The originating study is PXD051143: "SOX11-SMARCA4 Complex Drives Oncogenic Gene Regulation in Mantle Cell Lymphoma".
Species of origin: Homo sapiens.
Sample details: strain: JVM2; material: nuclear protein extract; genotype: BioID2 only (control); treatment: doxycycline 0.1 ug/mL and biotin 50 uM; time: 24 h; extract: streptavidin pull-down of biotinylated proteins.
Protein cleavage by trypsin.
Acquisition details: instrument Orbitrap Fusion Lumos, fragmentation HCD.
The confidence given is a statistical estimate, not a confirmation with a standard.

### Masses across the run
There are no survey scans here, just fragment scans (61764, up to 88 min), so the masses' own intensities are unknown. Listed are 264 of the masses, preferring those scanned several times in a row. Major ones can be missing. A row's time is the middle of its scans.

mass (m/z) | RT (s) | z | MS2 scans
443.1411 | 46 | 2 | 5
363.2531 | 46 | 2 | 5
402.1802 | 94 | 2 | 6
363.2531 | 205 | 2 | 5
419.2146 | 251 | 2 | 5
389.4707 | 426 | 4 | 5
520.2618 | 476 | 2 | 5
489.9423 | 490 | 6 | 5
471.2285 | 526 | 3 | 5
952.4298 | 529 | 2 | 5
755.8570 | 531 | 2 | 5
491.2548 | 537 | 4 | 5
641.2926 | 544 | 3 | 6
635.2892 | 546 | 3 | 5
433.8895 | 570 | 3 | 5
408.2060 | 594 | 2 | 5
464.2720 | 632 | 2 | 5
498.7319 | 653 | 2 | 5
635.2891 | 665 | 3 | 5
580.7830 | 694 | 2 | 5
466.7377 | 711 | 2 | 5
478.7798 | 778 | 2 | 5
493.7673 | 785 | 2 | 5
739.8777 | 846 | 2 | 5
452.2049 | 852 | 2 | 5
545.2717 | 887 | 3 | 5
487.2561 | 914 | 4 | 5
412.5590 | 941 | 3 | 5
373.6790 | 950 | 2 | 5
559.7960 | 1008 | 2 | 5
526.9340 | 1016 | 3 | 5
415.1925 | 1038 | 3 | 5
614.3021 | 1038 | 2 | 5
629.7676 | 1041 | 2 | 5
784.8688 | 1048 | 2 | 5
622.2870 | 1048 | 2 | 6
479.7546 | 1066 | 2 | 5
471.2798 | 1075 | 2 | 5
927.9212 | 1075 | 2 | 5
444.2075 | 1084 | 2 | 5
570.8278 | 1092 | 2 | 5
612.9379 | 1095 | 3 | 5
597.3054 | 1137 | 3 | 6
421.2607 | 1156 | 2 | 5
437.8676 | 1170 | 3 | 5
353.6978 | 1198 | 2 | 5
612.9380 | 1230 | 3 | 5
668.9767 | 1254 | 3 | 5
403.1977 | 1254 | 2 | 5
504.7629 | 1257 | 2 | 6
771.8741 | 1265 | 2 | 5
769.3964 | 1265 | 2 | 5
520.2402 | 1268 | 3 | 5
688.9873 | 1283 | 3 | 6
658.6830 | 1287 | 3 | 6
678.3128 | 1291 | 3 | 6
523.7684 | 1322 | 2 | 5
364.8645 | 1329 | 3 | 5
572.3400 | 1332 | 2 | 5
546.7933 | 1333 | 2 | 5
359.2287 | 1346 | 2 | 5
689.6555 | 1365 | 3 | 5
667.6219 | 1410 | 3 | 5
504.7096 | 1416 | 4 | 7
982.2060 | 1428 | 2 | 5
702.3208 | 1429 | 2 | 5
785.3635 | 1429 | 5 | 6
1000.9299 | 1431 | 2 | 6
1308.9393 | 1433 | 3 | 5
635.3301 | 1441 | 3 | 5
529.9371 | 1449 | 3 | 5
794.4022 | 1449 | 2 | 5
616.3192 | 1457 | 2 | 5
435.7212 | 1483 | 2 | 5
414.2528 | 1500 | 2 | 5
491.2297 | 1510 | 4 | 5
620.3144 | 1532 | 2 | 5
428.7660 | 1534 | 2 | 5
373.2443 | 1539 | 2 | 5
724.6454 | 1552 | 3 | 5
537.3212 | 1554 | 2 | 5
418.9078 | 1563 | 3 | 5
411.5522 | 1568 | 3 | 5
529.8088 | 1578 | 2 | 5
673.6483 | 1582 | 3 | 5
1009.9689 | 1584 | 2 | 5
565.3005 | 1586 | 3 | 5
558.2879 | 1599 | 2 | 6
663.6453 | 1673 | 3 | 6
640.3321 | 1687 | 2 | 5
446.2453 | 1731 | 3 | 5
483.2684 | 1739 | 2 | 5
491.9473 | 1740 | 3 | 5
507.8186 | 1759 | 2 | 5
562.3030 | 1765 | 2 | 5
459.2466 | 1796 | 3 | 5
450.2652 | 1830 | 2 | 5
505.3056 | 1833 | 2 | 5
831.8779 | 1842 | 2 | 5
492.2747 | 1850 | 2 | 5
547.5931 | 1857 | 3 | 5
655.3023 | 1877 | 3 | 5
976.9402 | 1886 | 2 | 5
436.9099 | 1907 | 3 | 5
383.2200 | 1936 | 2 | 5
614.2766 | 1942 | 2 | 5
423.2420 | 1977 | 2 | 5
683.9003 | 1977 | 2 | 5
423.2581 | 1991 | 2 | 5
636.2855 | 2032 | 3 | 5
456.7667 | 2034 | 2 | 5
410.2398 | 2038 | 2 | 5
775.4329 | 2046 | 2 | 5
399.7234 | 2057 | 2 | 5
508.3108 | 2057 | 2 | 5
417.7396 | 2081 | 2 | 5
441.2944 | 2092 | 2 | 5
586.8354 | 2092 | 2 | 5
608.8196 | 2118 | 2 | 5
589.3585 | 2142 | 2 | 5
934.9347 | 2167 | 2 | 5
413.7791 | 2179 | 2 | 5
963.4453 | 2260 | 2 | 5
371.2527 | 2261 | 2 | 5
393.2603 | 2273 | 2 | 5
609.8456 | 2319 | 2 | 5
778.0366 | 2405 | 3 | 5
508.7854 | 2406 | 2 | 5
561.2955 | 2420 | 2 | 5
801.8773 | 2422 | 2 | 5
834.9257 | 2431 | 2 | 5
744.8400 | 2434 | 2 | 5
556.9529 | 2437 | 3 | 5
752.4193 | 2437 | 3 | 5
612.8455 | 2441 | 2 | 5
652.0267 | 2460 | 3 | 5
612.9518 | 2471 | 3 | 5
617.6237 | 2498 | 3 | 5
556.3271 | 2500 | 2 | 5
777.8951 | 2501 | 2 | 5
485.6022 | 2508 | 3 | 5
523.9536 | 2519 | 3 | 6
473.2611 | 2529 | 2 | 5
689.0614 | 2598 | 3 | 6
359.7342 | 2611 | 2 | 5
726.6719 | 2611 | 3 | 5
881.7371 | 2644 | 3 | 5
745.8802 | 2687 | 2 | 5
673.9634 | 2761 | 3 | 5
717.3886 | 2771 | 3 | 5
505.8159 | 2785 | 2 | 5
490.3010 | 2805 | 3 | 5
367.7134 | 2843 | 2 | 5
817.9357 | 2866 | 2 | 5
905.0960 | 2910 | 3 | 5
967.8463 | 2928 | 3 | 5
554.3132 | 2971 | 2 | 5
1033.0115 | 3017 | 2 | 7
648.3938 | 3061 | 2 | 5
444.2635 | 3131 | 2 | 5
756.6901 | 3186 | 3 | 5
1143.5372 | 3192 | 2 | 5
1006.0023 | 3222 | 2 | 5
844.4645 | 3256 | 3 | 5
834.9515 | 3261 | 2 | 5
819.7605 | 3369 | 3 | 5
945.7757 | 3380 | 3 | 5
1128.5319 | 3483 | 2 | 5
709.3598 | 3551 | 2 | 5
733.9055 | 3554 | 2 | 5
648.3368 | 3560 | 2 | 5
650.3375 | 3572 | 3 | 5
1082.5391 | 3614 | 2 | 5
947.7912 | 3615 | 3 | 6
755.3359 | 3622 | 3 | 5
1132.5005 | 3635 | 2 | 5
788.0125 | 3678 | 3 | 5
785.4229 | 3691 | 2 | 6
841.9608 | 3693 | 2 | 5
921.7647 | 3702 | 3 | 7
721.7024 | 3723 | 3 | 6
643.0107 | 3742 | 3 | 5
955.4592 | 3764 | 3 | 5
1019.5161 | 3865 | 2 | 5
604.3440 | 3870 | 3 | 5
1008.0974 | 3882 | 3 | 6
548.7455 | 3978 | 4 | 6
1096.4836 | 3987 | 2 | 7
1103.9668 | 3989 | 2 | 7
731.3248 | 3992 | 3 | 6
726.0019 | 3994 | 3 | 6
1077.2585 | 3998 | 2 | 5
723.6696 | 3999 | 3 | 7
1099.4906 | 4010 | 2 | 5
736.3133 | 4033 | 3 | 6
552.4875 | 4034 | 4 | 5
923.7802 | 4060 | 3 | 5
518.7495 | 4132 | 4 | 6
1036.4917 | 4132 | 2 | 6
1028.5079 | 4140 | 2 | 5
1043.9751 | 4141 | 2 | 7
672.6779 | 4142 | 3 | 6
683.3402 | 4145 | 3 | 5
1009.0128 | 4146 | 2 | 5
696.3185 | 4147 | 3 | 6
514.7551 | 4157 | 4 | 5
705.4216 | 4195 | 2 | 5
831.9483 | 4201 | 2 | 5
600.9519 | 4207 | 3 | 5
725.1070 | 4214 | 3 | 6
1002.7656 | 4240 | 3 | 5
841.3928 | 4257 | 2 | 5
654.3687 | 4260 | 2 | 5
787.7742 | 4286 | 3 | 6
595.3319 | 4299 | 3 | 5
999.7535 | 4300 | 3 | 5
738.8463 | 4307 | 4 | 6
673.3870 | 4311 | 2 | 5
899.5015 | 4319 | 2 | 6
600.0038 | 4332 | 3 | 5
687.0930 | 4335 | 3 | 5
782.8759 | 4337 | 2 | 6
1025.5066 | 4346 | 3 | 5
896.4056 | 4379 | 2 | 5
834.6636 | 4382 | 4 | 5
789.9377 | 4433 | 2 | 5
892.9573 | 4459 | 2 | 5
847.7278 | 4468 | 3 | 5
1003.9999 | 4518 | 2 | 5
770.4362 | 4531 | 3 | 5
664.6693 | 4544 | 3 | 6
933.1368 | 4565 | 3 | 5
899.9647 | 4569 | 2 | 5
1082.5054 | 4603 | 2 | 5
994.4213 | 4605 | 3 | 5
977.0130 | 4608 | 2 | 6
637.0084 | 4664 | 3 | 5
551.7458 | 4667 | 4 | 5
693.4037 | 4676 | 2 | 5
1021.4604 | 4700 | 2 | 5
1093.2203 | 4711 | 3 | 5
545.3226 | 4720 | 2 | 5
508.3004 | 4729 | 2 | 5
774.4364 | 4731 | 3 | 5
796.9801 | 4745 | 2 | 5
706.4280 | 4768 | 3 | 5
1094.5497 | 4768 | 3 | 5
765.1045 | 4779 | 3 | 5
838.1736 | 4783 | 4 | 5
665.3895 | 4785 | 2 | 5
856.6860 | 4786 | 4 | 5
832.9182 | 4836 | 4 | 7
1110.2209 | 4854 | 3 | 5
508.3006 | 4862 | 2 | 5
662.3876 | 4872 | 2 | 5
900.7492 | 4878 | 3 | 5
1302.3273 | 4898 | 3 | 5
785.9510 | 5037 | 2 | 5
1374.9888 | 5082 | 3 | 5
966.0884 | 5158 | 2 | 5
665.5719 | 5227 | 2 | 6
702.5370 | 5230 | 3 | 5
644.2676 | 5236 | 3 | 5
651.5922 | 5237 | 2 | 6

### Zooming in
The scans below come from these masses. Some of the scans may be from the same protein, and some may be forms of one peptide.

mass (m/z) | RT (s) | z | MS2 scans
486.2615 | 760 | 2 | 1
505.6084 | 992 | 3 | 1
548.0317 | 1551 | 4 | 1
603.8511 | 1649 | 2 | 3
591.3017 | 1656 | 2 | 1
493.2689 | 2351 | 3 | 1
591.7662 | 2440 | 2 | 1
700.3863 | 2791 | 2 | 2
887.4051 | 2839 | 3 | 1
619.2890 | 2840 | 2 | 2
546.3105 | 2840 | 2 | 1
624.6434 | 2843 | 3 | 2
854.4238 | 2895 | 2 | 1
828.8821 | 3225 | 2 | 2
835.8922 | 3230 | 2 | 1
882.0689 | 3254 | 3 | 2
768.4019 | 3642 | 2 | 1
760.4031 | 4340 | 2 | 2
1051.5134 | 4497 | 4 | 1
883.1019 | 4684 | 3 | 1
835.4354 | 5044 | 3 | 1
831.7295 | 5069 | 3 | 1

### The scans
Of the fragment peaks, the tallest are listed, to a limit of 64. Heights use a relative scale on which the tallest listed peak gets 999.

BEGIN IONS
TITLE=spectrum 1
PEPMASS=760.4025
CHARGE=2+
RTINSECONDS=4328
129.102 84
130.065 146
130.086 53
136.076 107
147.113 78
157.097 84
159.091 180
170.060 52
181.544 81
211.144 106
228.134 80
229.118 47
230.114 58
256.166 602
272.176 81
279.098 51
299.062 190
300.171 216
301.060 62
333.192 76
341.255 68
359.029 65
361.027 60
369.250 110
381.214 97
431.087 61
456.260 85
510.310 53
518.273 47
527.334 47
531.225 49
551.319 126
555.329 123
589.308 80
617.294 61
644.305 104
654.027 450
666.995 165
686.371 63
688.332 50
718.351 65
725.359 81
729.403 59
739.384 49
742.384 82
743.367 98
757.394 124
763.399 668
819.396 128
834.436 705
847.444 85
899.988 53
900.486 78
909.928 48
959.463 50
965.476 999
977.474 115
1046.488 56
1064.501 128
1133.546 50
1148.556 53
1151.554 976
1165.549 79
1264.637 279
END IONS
ID: GVVLWMAPDGLYAK (99%)
Labelled peaks:
129.102 → a2
130.086 → y1-NH3
136.076 → immonium Y
147.113 → y1
157.097 → b2
159.091 → immonium W
256.166 → b3
272.176 → int(LW-CO)
300.171 → int(LW)
341.255 → a4
369.250 → b4
381.214 → y3
527.334 → a5
551.319 → y5
555.329 → b5
617.294 → int(PDGLYA)
686.371 → b6
763.399 → y7
834.436 → y8
965.476 → y9
1133.546 → y10-H2O
1151.554 → y10
1264.637 → y11

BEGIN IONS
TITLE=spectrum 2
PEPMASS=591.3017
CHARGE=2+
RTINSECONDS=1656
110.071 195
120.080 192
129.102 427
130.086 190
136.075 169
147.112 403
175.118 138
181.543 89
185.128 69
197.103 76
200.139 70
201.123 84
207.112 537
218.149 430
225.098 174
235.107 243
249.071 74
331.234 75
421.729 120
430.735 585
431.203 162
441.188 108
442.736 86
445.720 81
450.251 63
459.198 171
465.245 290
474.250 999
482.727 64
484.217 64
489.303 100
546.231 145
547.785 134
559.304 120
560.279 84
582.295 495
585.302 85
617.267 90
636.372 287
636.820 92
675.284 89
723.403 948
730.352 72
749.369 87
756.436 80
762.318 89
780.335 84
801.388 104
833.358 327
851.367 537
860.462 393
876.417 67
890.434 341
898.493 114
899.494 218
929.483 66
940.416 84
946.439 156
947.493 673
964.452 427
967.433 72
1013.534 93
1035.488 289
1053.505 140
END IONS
ID: SFSHSFSALAK (99%)
Labelled peaks:
110.071 → immonium H
120.080 → immonium F
129.102 → y1-H2O
130.086 → y1-NH3
147.112 → y1
185.128 → int(AL)
197.103 → int(SH-CO)
200.139 → y2-H2O
201.123 → y2-NH3
207.112 → a2
218.149 → y2
225.098 → int(SH)
235.107 → b2
331.234 → y3
421.729 → y8-H2O(2+)
430.735 → y8(2+)
431.203 → a4
441.188 → b4-H2O
459.198 → b4
465.245 → y9-H2O(2+)
474.250 → y9(2+)
482.727 → b9(2+)
489.303 → y5
546.231 → b5
547.785 → y10(2+)
582.295 → precursor-H2O(2+)
636.372 → y6
675.284 → b6-H2O
723.403 → y7
762.318 → b7-H2O
780.335 → b7
833.358 → b8-H2O
851.367 → b8
860.462 → y8
929.483 → y9-H2O
946.439 → b9-H2O
947.493 → y9
964.452 → b9
1035.488 → b10

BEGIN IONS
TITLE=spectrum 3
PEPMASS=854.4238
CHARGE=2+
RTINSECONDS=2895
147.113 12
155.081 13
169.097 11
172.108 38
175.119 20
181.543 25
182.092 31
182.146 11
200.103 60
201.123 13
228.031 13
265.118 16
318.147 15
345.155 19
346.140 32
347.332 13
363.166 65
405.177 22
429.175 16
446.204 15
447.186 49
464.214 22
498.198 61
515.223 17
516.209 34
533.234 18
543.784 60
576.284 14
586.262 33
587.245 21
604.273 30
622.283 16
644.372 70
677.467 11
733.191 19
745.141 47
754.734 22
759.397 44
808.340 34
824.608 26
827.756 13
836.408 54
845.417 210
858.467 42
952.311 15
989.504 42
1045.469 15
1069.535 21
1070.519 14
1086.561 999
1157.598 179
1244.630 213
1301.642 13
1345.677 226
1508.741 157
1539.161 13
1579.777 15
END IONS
ID: QAYTSAPMVDNELLR (99%)
Labelled peaks:
169.097 → int(AP)
172.108 → a2
175.119 → y1
182.092 → b2-H2O
200.103 → b2
265.118 → int(YT)
345.155 → b3-H2O
346.140 → b3-NH3
363.166 → b3
446.204 → b4-H2O
447.186 → b4-NH3
464.214 → b4
533.234 → b5-H2O
543.784 → y9(2+)
604.273 → b6-H2O
622.283 → b6
644.372 → y5
759.397 → y6
845.417 → precursor-H2O(2+)
858.467 → y7
989.504 → y8
1069.535 → y9-NH3
1086.561 → y9
1157.598 → y10
1244.630 → y11
1345.677 → y12
1508.741 → y13
1579.777 → y14

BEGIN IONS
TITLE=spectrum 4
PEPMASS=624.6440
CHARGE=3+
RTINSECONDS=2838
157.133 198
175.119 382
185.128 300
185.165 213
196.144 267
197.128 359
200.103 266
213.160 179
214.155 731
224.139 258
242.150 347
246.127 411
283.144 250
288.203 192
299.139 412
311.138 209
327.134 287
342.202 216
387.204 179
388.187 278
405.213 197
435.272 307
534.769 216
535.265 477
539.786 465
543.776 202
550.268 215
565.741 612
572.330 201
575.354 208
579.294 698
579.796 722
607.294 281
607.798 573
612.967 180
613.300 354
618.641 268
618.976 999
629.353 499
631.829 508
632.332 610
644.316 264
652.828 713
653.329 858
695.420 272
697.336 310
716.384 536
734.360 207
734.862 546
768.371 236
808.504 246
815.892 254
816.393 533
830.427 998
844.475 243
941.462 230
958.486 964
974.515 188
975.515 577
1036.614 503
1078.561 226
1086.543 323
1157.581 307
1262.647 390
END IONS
ID: QLYYFAQQNSGHFLR (99%)
Labelled peaks:
175.119 → y1
200.103 → int(AQ)
214.155 → a2
224.139 → b2-H2O
242.150 → b2
283.144 → int(YF-CO)
288.203 → y2
299.139 → int(YY-CO)
311.138 → int(YF)
327.134 → int(YY)
387.204 → b3-H2O
388.187 → b3-NH3
405.213 → b3
435.272 → y3
534.769 → y9-H2O(2+)
535.265 → y9-NH3(2+)
543.776 → y9(2+)
550.268 → b4-H2O
572.330 → y4
579.294 → y10(2+)
579.796 → y10(2+) isotope
618.641 → precursor-H2O(3+)
629.353 → y5
644.316 → y11-NH3(2+)
652.828 → y11(2+)
653.329 → y11(2+) isotope
697.336 → b5-H2O
716.384 → y6
734.360 → y12(2+)
768.371 → b6-H2O
815.892 → y13(2+)
830.427 → y7
941.462 → y8-NH3
958.486 → y8
1086.543 → y9
1157.581 → y10

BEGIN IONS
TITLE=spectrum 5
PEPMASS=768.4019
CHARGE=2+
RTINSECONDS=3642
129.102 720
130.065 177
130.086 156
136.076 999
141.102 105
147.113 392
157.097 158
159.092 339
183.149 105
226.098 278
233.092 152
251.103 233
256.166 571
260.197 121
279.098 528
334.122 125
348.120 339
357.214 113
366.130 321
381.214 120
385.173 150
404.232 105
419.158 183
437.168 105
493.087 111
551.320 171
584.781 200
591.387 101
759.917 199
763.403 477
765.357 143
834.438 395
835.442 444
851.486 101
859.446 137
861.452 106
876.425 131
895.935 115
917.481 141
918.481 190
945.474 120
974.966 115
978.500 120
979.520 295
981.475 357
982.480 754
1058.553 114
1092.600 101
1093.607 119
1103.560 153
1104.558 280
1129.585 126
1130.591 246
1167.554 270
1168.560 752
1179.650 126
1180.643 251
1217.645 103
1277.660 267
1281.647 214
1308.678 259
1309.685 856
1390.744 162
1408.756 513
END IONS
Compared with scan 1, this peptide measures about 16.00 Da heavier. Recurring here: that scan's b2, b3, y1, y3, y5, y7 and y8. Shifted by that mass: that scan's y9 to 981.475, y10 to 1167.554.
ID: GVVLWM[Oxidation]APDGLYAK (99%)
Labelled peaks:
129.102 → a2
130.086 → y1-NH3
136.076 → immonium Y
147.113 → y1
157.097 → b2
159.092 → immonium W
256.166 → b3
381.214 → y3
551.320 → y5
763.403 → y7
834.438 → y8
978.500 → b10-CH4SO
981.475 → y9
1103.560 → y10-CH4SO
1167.554 → y10

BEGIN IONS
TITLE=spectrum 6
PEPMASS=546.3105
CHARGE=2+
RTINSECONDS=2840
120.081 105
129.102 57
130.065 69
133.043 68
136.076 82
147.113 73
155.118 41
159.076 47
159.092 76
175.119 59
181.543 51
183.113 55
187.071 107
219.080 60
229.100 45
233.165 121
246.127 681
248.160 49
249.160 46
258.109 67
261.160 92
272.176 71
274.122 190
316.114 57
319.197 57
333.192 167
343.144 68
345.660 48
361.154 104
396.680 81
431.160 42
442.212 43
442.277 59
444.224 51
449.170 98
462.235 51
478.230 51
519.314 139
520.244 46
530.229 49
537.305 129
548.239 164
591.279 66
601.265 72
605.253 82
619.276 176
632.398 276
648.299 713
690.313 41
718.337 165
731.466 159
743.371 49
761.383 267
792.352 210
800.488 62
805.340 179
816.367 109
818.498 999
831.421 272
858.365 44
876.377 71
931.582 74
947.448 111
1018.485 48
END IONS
ID: C[Carbamidomethyl]LSVISLATK (99%)
Labelled peaks:
129.102 → y1-H2O
133.043 → a1
147.113 → y1
246.127 → a2
248.160 → y2
274.122 → b2
319.197 → y3
343.144 → b3-H2O
361.154 → b3
442.212 → b4-H2O
519.314 → y5
537.305 → precursor-H2O(2+)
632.398 → y6
731.466 → y7
800.488 → y8-H2O
818.498 → y8
931.582 → y9
Apparently also in the isolation window: M[Oxidation]ATEVAADALGEEWK, 3+, precursor 546.26. Ions: b2 219.080, y2 333.192, b4 449.170, y3 462.235, b5 548.239, y4 591.279, b6 619.276, y5 648.299, b7 690.313, y6 761.383, b8 805.340, b9 876.377, y8 947.448, y9 1018.485

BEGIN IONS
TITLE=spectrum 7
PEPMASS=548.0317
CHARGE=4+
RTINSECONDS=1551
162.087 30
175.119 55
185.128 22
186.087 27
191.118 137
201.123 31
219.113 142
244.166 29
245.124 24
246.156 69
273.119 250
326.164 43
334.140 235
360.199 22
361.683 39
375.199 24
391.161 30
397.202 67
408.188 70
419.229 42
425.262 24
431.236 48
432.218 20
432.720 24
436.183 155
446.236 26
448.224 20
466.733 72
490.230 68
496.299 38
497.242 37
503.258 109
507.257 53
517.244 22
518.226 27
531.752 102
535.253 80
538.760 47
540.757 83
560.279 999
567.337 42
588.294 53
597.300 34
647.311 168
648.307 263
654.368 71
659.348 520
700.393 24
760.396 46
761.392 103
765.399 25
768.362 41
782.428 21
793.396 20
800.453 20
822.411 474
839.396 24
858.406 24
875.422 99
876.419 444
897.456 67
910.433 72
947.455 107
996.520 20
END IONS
ID: LREHDAAAESLVDQSAALHR (99%)
Labelled peaks:
175.119 → y1
191.118 → b3-H2O(2+)
326.164 → b5(2+)
361.683 → b6(2+)
397.202 → b7(2+)
425.262 → y3
432.720 → b8(2+)
496.299 → y4
497.242 → b9(2+)
531.752 → b10-H2O(2+)
540.757 → b10(2+)
567.337 → y5
588.294 → b11-H2O(2+)
597.300 → b11(2+)
654.368 → y6
761.392 → y15-NH3(2+)
765.399 → y7-NH3
782.428 → y7
793.396 → b7
897.456 → y8
996.520 → y9
Apparently also in the isolation window: FADLSEAANR, 2+, precursor 547.27. Ions: b2 219.113, b3 334.140, y3 360.199, y4 431.236, y5 560.279, y6 647.311, y7 760.396, y8 875.422

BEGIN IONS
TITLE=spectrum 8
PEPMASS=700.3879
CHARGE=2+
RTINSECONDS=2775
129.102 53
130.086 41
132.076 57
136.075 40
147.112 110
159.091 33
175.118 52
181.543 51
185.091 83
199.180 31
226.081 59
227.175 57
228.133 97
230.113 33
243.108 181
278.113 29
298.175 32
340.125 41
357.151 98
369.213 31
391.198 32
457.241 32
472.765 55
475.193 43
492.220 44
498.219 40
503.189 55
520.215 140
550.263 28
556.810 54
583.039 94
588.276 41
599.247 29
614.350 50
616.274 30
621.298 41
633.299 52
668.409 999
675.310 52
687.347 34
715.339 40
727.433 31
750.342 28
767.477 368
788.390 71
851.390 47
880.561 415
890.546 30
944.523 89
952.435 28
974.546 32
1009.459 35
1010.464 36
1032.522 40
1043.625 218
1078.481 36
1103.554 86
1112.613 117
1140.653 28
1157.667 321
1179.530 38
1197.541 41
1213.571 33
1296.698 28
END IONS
ID: NQNYLVPSPVLR (99%)
Labelled peaks:
136.075 → immonium Y
175.118 → y1
185.091 → int(PS)
226.081 → b2-NH3
243.108 → b2
278.113 → int(NY)
340.125 → b3-NH3
357.151 → b3
391.198 → int(NYL)
492.220 → a4
503.189 → b4-NH3
520.215 → b4
616.274 → b5-NH3
633.299 → b5
668.409 → y6
715.339 → b6-NH3
767.477 → y7
880.561 → y8
1043.625 → y9
1157.667 → y10

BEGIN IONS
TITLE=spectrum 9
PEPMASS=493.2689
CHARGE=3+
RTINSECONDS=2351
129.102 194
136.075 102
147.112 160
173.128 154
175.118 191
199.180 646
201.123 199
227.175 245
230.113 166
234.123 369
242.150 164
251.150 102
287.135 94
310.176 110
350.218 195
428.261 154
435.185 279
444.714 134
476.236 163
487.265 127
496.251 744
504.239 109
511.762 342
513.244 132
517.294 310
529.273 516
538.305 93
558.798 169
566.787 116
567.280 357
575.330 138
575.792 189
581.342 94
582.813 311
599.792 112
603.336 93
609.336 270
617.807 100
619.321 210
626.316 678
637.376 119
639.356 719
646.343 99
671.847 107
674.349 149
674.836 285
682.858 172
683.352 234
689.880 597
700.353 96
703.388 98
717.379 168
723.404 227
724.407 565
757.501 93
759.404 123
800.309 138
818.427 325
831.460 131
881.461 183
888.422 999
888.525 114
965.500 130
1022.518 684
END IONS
ID: LLTQGFTNWNKR (99%)
Labelled peaks:
175.118 → y1
199.180 → a2
227.175 → b2
287.135 → int(TQG)
487.265 → precursor-H2O(3+)
511.762 → y8(2+)
566.787 → y9-H2O(2+)
567.280 → y9-NH3(2+)
575.792 → y9(2+)
603.336 → y4
617.807 → y10-NH3(2+)
626.316 → y10(2+)
674.349 → y11-NH3(2+)
682.858 → y11(2+)
700.353 → y5-NH3
717.379 → y5
818.427 → y6
965.500 → y7
1022.518 → y8

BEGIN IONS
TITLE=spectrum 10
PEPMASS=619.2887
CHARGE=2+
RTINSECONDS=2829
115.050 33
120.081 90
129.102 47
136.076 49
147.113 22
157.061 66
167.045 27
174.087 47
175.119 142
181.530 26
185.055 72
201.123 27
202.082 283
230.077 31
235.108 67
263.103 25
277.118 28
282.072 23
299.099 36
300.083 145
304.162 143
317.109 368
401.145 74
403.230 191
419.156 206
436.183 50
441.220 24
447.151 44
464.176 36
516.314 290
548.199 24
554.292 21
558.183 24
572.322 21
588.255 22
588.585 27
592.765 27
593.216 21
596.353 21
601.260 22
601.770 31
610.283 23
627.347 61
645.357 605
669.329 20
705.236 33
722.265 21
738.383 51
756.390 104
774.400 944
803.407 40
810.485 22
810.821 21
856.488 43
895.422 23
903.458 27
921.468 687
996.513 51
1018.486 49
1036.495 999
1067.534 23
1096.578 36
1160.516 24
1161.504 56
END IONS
ID: SNDFEELVER (99%)
Labelled peaks:
120.081 → immonium F
174.087 → a2
175.119 → y1
185.055 → b2-NH3
202.082 → b2
230.077 → int(ND)
235.108 → int(DF-CO)
263.103 → int(DF)
277.118 → int(FE)
299.099 → b3-H2O
300.083 → b3-NH3
304.162 → y2
317.109 → b3
403.230 → y3
436.183 → a4
447.151 → b4-NH3
464.176 → b4
516.314 → y4
593.216 → b5
610.283 → precursor-H2O(2+)
627.347 → y5-H2O
645.357 → y5
705.236 → b6-NH3
722.265 → b6
756.390 → y6-H2O
774.400 → y6
903.458 → y7-H2O
921.468 → y7
1018.486 → y8-H2O
1036.495 → y8

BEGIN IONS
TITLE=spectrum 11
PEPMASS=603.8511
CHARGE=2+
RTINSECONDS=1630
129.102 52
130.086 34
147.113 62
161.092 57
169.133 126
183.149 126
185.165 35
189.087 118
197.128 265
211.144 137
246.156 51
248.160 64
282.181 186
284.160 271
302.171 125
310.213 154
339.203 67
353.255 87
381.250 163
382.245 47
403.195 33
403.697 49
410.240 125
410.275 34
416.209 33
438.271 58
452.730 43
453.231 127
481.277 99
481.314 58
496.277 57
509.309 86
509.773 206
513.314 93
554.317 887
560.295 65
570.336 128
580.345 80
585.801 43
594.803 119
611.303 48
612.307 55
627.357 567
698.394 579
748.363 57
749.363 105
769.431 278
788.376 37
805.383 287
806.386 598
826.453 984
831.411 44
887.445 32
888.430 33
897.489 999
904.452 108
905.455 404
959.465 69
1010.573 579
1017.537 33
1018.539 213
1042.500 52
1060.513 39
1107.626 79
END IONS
ID: ALGPLQGPALGGR (65%)
Labelled peaks:
339.203 → b4
570.336 → y6
580.345 → b6
627.357 → y7
Apparently also in the isolation window: STLVGHDTFTK, 2+, precursor 603.31. Ions: y1 147.113, b2 189.087, y2 248.160, b3 302.171, y4 496.277, y5 611.303, y6 748.363, y7 805.383, y8 904.452, y9 1017.537

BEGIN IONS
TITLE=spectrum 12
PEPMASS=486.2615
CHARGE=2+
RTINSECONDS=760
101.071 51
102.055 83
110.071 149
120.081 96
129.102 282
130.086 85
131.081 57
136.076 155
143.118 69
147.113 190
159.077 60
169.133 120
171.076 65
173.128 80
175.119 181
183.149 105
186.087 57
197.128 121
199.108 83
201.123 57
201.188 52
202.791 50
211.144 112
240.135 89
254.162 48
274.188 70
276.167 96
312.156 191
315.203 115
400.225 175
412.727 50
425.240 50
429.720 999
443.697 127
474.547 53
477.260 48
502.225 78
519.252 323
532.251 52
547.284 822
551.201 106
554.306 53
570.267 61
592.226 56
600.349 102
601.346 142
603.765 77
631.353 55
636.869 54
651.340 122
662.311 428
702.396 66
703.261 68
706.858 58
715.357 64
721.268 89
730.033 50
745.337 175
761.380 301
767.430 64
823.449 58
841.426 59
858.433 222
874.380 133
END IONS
ID: IPVDPSTSR (99%)
Labelled peaks:
175.119 → y1
183.149 → a2
211.144 → b2
312.156 → int(PVD)
425.240 → b4
429.720 → y8(2+)
477.260 → precursor-H2O(2+)
547.284 → y5
662.311 → y6
761.380 → y7
858.433 → y8

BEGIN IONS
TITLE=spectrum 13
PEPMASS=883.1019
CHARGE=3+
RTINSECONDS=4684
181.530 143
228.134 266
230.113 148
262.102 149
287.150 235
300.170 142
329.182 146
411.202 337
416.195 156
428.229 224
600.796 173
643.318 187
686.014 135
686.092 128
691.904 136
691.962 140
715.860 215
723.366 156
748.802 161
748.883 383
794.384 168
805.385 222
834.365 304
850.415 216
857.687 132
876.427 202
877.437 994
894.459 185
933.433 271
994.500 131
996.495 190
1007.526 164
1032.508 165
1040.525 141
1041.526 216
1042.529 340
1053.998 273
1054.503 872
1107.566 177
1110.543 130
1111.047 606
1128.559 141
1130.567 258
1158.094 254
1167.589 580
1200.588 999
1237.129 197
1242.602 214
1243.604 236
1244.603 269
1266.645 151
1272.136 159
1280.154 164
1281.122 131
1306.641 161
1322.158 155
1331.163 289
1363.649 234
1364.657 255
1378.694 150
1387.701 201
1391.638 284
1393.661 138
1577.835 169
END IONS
ID: QWLIDQIDSGKYPGLVWENEEK (90%)
Labelled peaks:
287.150 → a2
411.202 → b3-NH3
428.229 → b3
600.796 → y10(2+)
715.860 → b12-NH3(2+)
834.365 → y6
877.437 → precursor-NH3(3+)
933.433 → y7
994.500 → b8-H2O
996.495 → y17(2+)
1053.998 → y18(2+)
1110.543 → y19(2+)
1158.094 → y20-H2O(2+)
1200.588 → y10
1242.602 → b21-NH3(2+)
1266.645 → b11-H2O
1363.649 → y11
1364.657 → y11 isotope

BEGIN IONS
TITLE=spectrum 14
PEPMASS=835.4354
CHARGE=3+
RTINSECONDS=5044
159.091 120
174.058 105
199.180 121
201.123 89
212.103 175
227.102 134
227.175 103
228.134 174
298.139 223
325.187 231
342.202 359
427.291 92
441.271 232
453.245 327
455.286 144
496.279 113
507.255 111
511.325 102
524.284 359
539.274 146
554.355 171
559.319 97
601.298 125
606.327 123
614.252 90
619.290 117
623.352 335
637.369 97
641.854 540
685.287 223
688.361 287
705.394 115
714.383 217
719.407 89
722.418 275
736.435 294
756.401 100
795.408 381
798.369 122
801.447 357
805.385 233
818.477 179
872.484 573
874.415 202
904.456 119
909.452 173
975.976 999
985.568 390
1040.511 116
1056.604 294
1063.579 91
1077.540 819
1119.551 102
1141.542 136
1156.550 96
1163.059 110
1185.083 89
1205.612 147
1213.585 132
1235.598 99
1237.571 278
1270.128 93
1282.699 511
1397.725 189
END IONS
ID: ILDIVPPTFSALC[Carbamidomethyl]PANPTC[Propionamide]IYK (35%)
Labelled peaks:
199.180 → a2
227.175 → b2
342.202 → b3
427.291 → a4
441.271 → int(LDIV)
455.286 → b4
539.274 → y9(2+)
554.355 → b5
601.298 → int(PPTFSA)
619.290 → y10(2+)
795.408 → y6
909.452 → y7
975.976 → y17(2+)
1077.540 → y9
1237.571 → y10

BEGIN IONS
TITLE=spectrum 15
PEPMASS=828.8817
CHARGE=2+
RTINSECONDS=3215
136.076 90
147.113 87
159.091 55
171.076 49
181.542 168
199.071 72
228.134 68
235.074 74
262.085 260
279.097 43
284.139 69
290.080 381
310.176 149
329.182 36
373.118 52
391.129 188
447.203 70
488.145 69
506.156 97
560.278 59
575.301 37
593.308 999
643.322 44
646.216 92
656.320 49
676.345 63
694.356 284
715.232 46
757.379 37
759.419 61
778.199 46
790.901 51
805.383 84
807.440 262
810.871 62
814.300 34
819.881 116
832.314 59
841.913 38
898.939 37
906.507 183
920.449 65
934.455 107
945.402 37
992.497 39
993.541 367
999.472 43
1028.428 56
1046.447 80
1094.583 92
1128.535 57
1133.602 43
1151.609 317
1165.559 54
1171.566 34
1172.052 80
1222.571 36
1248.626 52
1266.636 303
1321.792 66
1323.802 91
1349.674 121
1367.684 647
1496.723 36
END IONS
ID: C[Carbamidomethyl]ETDGTSVLTPWYK (99%)
Labelled peaks:
136.076 → immonium Y
147.113 → y1
159.091 → immonium W
262.085 → a2
284.139 → int(PW)
290.080 → b2
310.176 → y2
373.118 → b3-H2O
391.129 → b3
447.203 → int(PWY)
488.145 → b4-H2O
506.156 → b4
575.301 → y4-H2O
593.308 → y4
646.216 → b6-H2O
676.345 → y5-H2O
694.356 → y5
807.440 → y6
819.881 → precursor-H2O(2+)
832.314 → b8-H2O
906.507 → y7
945.402 → b9-H2O
993.541 → y8
1046.447 → b10-H2O
1094.583 → y9
1133.602 → y10-H2O
1151.609 → y10
1248.626 → y11-H2O
1266.636 → y11
1349.674 → y12-H2O
1367.684 → y12
1496.723 → y13

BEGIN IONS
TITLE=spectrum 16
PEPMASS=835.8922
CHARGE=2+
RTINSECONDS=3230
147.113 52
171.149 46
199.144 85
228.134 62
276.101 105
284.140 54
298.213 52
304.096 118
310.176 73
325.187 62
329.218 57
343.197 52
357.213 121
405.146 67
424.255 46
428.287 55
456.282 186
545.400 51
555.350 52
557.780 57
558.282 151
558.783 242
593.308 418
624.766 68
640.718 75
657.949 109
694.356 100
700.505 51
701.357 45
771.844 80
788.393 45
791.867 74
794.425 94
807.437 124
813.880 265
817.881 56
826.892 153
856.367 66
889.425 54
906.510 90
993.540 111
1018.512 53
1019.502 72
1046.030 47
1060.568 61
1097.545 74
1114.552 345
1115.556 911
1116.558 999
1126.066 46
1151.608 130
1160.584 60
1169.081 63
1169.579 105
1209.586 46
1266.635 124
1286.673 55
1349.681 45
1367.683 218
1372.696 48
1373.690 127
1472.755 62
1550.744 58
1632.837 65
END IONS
Compared with scan 15, this peptide measures about 14.02 Da heavier. The peaks in common include that scan's y4, y5, y6, y7, y8, y10, y11 and y12. Shifted by that mass: scan 15's b2 to 304.096, b3 to 405.146.
ID: C[Carbamidomethyl]E[Methyl]TDGTSVLTPWYK (90%)
Labelled peaks:
147.113 → y1
276.101 → a2
304.096 → b2
310.176 → y2
405.146 → b3
593.308 → y4
694.356 → y5
807.437 → y6
826.892 → precursor-H2O(2+)
906.510 → y7
993.540 → y8
1151.608 → y10
1266.635 → y11
1349.681 → y12-H2O
1367.683 → y12

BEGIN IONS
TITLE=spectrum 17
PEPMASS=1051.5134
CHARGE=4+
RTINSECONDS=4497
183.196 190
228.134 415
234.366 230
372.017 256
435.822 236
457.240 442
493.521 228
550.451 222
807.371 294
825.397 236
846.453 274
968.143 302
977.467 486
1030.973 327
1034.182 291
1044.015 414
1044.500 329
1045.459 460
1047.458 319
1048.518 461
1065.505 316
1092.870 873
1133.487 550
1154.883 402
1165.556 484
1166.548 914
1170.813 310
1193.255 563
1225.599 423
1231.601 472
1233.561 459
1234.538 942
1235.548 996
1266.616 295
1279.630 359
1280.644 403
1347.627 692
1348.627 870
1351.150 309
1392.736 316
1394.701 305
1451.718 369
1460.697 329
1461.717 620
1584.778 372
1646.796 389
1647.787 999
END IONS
ID: no reliable match

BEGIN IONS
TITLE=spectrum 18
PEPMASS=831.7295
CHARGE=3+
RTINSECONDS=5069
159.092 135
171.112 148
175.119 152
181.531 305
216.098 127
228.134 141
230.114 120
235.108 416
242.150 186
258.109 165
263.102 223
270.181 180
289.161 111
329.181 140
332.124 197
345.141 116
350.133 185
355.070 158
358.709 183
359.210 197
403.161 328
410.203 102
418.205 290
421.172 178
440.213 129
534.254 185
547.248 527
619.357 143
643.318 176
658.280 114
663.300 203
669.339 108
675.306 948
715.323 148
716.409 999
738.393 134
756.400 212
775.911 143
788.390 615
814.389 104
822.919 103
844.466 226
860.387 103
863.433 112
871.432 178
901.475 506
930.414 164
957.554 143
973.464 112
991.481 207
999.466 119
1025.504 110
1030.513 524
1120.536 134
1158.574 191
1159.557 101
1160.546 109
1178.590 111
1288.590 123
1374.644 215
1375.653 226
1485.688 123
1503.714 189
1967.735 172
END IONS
ID: DFSALESQLQDTQELLQEENR (99%)
Labelled peaks:
175.119 → y1
216.098 → int(SQ)
230.114 → int(TQ)
235.108 → a2
242.150 → int(QL)
258.109 → int(QE)
263.102 → b2
289.161 → y2
329.181 → int(SQL)
332.124 → b3-H2O
345.141 → int(ESQ)
350.133 → b3
403.161 → b4-H2O
418.205 → y3
421.172 → b4
534.254 → b5
547.248 → y4
658.280 → y5-NH3
663.300 → b6
675.306 → y5
788.390 → y6
860.387 → b8-H2O
863.433 → y14-H2O(2+)
901.475 → y7
973.464 → b9-H2O
991.481 → b9
1030.513 → y8
1158.574 → y9
1374.644 → y11
1375.653 → y11 isotope
1485.688 → y12-NH3

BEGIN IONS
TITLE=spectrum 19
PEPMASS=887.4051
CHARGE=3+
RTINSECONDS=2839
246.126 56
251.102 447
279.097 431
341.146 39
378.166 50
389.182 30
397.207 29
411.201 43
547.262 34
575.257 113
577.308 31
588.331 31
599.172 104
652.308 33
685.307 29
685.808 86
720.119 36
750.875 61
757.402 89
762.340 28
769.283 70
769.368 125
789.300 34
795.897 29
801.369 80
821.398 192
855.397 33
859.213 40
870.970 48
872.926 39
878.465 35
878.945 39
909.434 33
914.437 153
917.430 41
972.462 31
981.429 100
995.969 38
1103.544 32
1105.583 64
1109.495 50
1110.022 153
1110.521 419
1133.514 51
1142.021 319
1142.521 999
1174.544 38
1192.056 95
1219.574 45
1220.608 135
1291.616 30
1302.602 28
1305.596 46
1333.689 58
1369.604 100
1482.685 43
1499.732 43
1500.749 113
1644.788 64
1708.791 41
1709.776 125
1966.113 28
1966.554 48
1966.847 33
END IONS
ID: DYVPDQPHPEIPYQC[Carbamidomethyl]PM[Oxidation]TFGPR (90%)
Labelled peaks:
251.102 → a2
279.097 → b2
341.146 → int(PDQ)
378.166 → b3
389.182 → int(PYQ)
411.201 → y7(2+)
575.257 → int(PDQPH)
577.308 → y5
685.307 → y11(2+)
757.402 → y7-CH4SO
821.398 → y7
917.430 → y8-CH4SO
981.429 → y8
1109.495 → y9
1110.022 → y19-CH4SO(2+)
1133.514 → y19-NH3(2+)
1142.021 → y19(2+)
1369.604 → y11
1482.685 → y12
1644.788 → y14-CH4SO
1708.791 → y14

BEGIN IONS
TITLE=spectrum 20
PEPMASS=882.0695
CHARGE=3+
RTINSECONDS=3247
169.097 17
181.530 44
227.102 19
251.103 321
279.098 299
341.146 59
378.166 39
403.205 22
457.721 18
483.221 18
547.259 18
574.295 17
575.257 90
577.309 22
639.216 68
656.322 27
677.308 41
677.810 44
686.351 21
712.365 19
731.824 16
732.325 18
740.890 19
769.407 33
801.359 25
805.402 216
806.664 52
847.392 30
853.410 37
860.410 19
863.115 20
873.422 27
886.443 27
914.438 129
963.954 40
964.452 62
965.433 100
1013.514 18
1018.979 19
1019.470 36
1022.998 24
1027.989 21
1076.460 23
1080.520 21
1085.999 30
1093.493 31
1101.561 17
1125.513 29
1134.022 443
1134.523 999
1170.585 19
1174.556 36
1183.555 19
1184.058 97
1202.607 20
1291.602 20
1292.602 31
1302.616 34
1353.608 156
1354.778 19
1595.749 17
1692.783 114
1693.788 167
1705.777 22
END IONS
Against scan 19, the neutral mass is about 16.01 Da lighter. Shared peaks include that scan's b2, b3 and y5. Moved by the same mass, divided by the ion's charge: that scan's y7 to 805.402, y7(2+) to 403.205, y8 to 965.433, y9 to 1093.493, y11 to 1353.608.
ID: DYVPDQPHPEIPYQC[Carbamidomethyl]PMTFGPR (99%)
Labelled peaks:
227.102 → int(PE)
251.103 → a2
279.098 → b2
341.146 → int(PDQ)
378.166 → b3
403.205 → y7(2+)
483.221 → y8(2+)
574.295 → int(PHPEI)
575.257 → int(PDQPH)
577.309 → y5
677.308 → y11(2+)
677.810 → y11(2+) isotope
805.402 → y7
963.954 → y16(2+)
964.452 → y16(2+) isotope
965.433 → y8
1018.979 → y17-H2O(2+)
1019.470 → y17-NH3(2+)
1027.989 → y17(2+)
1076.460 → y9-NH3
1093.493 → y9
1125.513 → y19-NH3(2+)
1134.022 → y19(2+)
1134.523 → y19(2+) isotope
1174.556 → y20-H2O(2+)
1183.555 → y20(2+)
1291.602 → b11
1292.602 → b11 isotope
1353.608 → y11
1595.749 → y13
1692.783 → y14
1693.788 → y14 isotope

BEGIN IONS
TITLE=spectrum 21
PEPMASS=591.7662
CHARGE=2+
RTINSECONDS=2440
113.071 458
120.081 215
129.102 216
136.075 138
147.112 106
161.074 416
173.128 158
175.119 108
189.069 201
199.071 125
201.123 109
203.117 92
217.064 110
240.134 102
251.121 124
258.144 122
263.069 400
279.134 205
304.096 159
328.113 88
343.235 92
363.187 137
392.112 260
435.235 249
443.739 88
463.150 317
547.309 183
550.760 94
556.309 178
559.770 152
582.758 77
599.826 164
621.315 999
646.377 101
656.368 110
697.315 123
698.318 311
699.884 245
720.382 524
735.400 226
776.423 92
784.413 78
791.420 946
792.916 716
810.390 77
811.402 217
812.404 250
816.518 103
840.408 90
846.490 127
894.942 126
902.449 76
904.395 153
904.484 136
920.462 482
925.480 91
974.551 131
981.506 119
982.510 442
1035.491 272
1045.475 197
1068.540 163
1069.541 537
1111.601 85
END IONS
ID: M[Oxidation]DEAVWRPY (99%)
Labelled peaks:
136.075 → immonium Y
199.071 → b2-CH4SO
263.069 → b2
279.134 → y2
328.113 → b3-CH4SO
392.112 → b3
435.235 → y3
463.150 → b4
559.770 → precursor-CH4SO(2+)
582.758 → precursor-H2O(2+)
621.315 → y4
720.382 → y5
791.420 → y6
902.449 → y7-H2O
904.395 → b7
920.462 → y7
1035.491 → y8

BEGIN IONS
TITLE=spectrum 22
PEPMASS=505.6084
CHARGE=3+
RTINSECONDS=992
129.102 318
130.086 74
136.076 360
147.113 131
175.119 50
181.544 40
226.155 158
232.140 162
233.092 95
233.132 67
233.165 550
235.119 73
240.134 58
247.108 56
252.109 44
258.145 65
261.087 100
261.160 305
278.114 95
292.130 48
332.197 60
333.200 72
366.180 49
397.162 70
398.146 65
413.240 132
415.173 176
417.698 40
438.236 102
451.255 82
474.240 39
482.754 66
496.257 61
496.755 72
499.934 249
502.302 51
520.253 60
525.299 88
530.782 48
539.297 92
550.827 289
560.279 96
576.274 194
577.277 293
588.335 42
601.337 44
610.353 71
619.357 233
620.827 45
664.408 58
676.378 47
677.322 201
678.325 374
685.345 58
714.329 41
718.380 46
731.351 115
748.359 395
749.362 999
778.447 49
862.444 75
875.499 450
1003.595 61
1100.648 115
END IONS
ID: YNHPKPNLLYQK (99%)
Labelled peaks:
129.102 → y1-H2O
130.086 → y1-NH3
136.076 → immonium Y
147.113 → y1
258.145 → y2-NH3
261.087 → b2-NH3
278.114 → b2
397.162 → b3-H2O
398.146 → b3-NH3
413.240 → y10(3+)
415.173 → b3
417.698 → b7-NH3(2+)
438.236 → y3
451.255 → y11(3+)
474.240 → b8-NH3(2+)
482.754 → b8(2+)
499.934 → precursor-NH3(3+)
502.302 → y8(2+)
530.782 → b9-NH3(2+)
539.297 → b9(2+)
550.827 → y9(2+)
601.337 → int(PNLLY)
619.357 → y10(2+)
620.827 → b10(2+)
664.408 → y5
676.378 → y11(2+)
778.447 → y6
875.499 → y7
1003.595 → y8
1100.648 → y9
Apparently also in the isolation window: FLATGATDGR, 2+, precursor 504.76. Ions: y1 175.119, y2 232.140, b2 261.160, b3 332.197, y6 576.274, y7 677.322, y8 748.359

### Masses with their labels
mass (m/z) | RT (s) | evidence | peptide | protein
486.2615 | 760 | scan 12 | IPVDPSTSR | RUNX3
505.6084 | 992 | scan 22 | YNHPKPNLLYQK | GPATCH4
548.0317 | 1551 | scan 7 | LREHDAAAESLVDQSAALHR | SIKE1
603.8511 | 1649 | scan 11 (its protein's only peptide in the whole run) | ALGPLQGPALGGR (uncertain) | SRPK1, if the peptide is right (rests on one peptide)
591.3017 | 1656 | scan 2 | SFSHSFSALAK | NCBP1
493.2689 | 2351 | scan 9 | LLTQGFTNWNKR | SMARCA5
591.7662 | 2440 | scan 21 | M[Oxidation]DEAVWRPY | RUNX3
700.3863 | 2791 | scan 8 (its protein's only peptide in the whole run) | NQNYLVPSPVLR | ZNF639 (rests on one peptide)
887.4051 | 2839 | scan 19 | DYVPDQPHPEIPYQC[Carbamidomethyl]PM[Oxidation]TFGPR | IRF4
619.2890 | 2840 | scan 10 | SNDFEELVER | IRF4
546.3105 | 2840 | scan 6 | C[Carbamidomethyl]LSVISLATK | WAPL
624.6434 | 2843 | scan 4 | QLYYFAQQNSGHFLR | IRF4
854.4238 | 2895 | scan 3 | QAYTSAPMVDNELLR | ZC3H13
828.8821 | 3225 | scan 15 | C[Carbamidomethyl]ETDGTSVLTPWYK | NCBP1
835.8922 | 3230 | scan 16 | C[Carbamidomethyl]E[Methyl]TDGTSVLTPWYK | NCBP1
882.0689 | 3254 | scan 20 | DYVPDQPHPEIPYQC[Carbamidomethyl]PMTFGPR | IRF4
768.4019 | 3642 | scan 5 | GVVLWM[Oxidation]APDGLYAK | IRF4
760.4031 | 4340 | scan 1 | GVVLWMAPDGLYAK | IRF4
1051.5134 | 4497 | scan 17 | unknown | -
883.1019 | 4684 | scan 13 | QWLIDQIDSGKYPGLVWENEEK | IRF4
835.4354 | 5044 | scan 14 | ILDIVPPTFSALC[Carbamidomethyl]PANPTC[Propionamide]IYK (only a guess) | NCBP1, if the peptide is right
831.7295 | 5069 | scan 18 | DFSALESQLQDTQELLQEENR | MYH9

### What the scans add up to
- Scans 1, 4, 5, 10, 13, 19 and 20: 5 peptides of Interferon regulatory factor 4 (IRF4, Q15306). These scans cover residues 26-47, 104-113, 180-201, 314-327 and 412-426 of its 451 residues.
- Scans 2, 15 and 16: 2 peptides of Nuclear cap-binding protein subunit 1 (NCBP1, Q09161). These scans cover residues 558-568 and 728-741 of its 790 residues. Scan 14 may belong here too.
- Scans 12 and 21: 2 peptides of Runt-related transcription factor 3 (RUNX3, Q13761). These scans cover residues 3-11 and 407-415 of its 415 residues.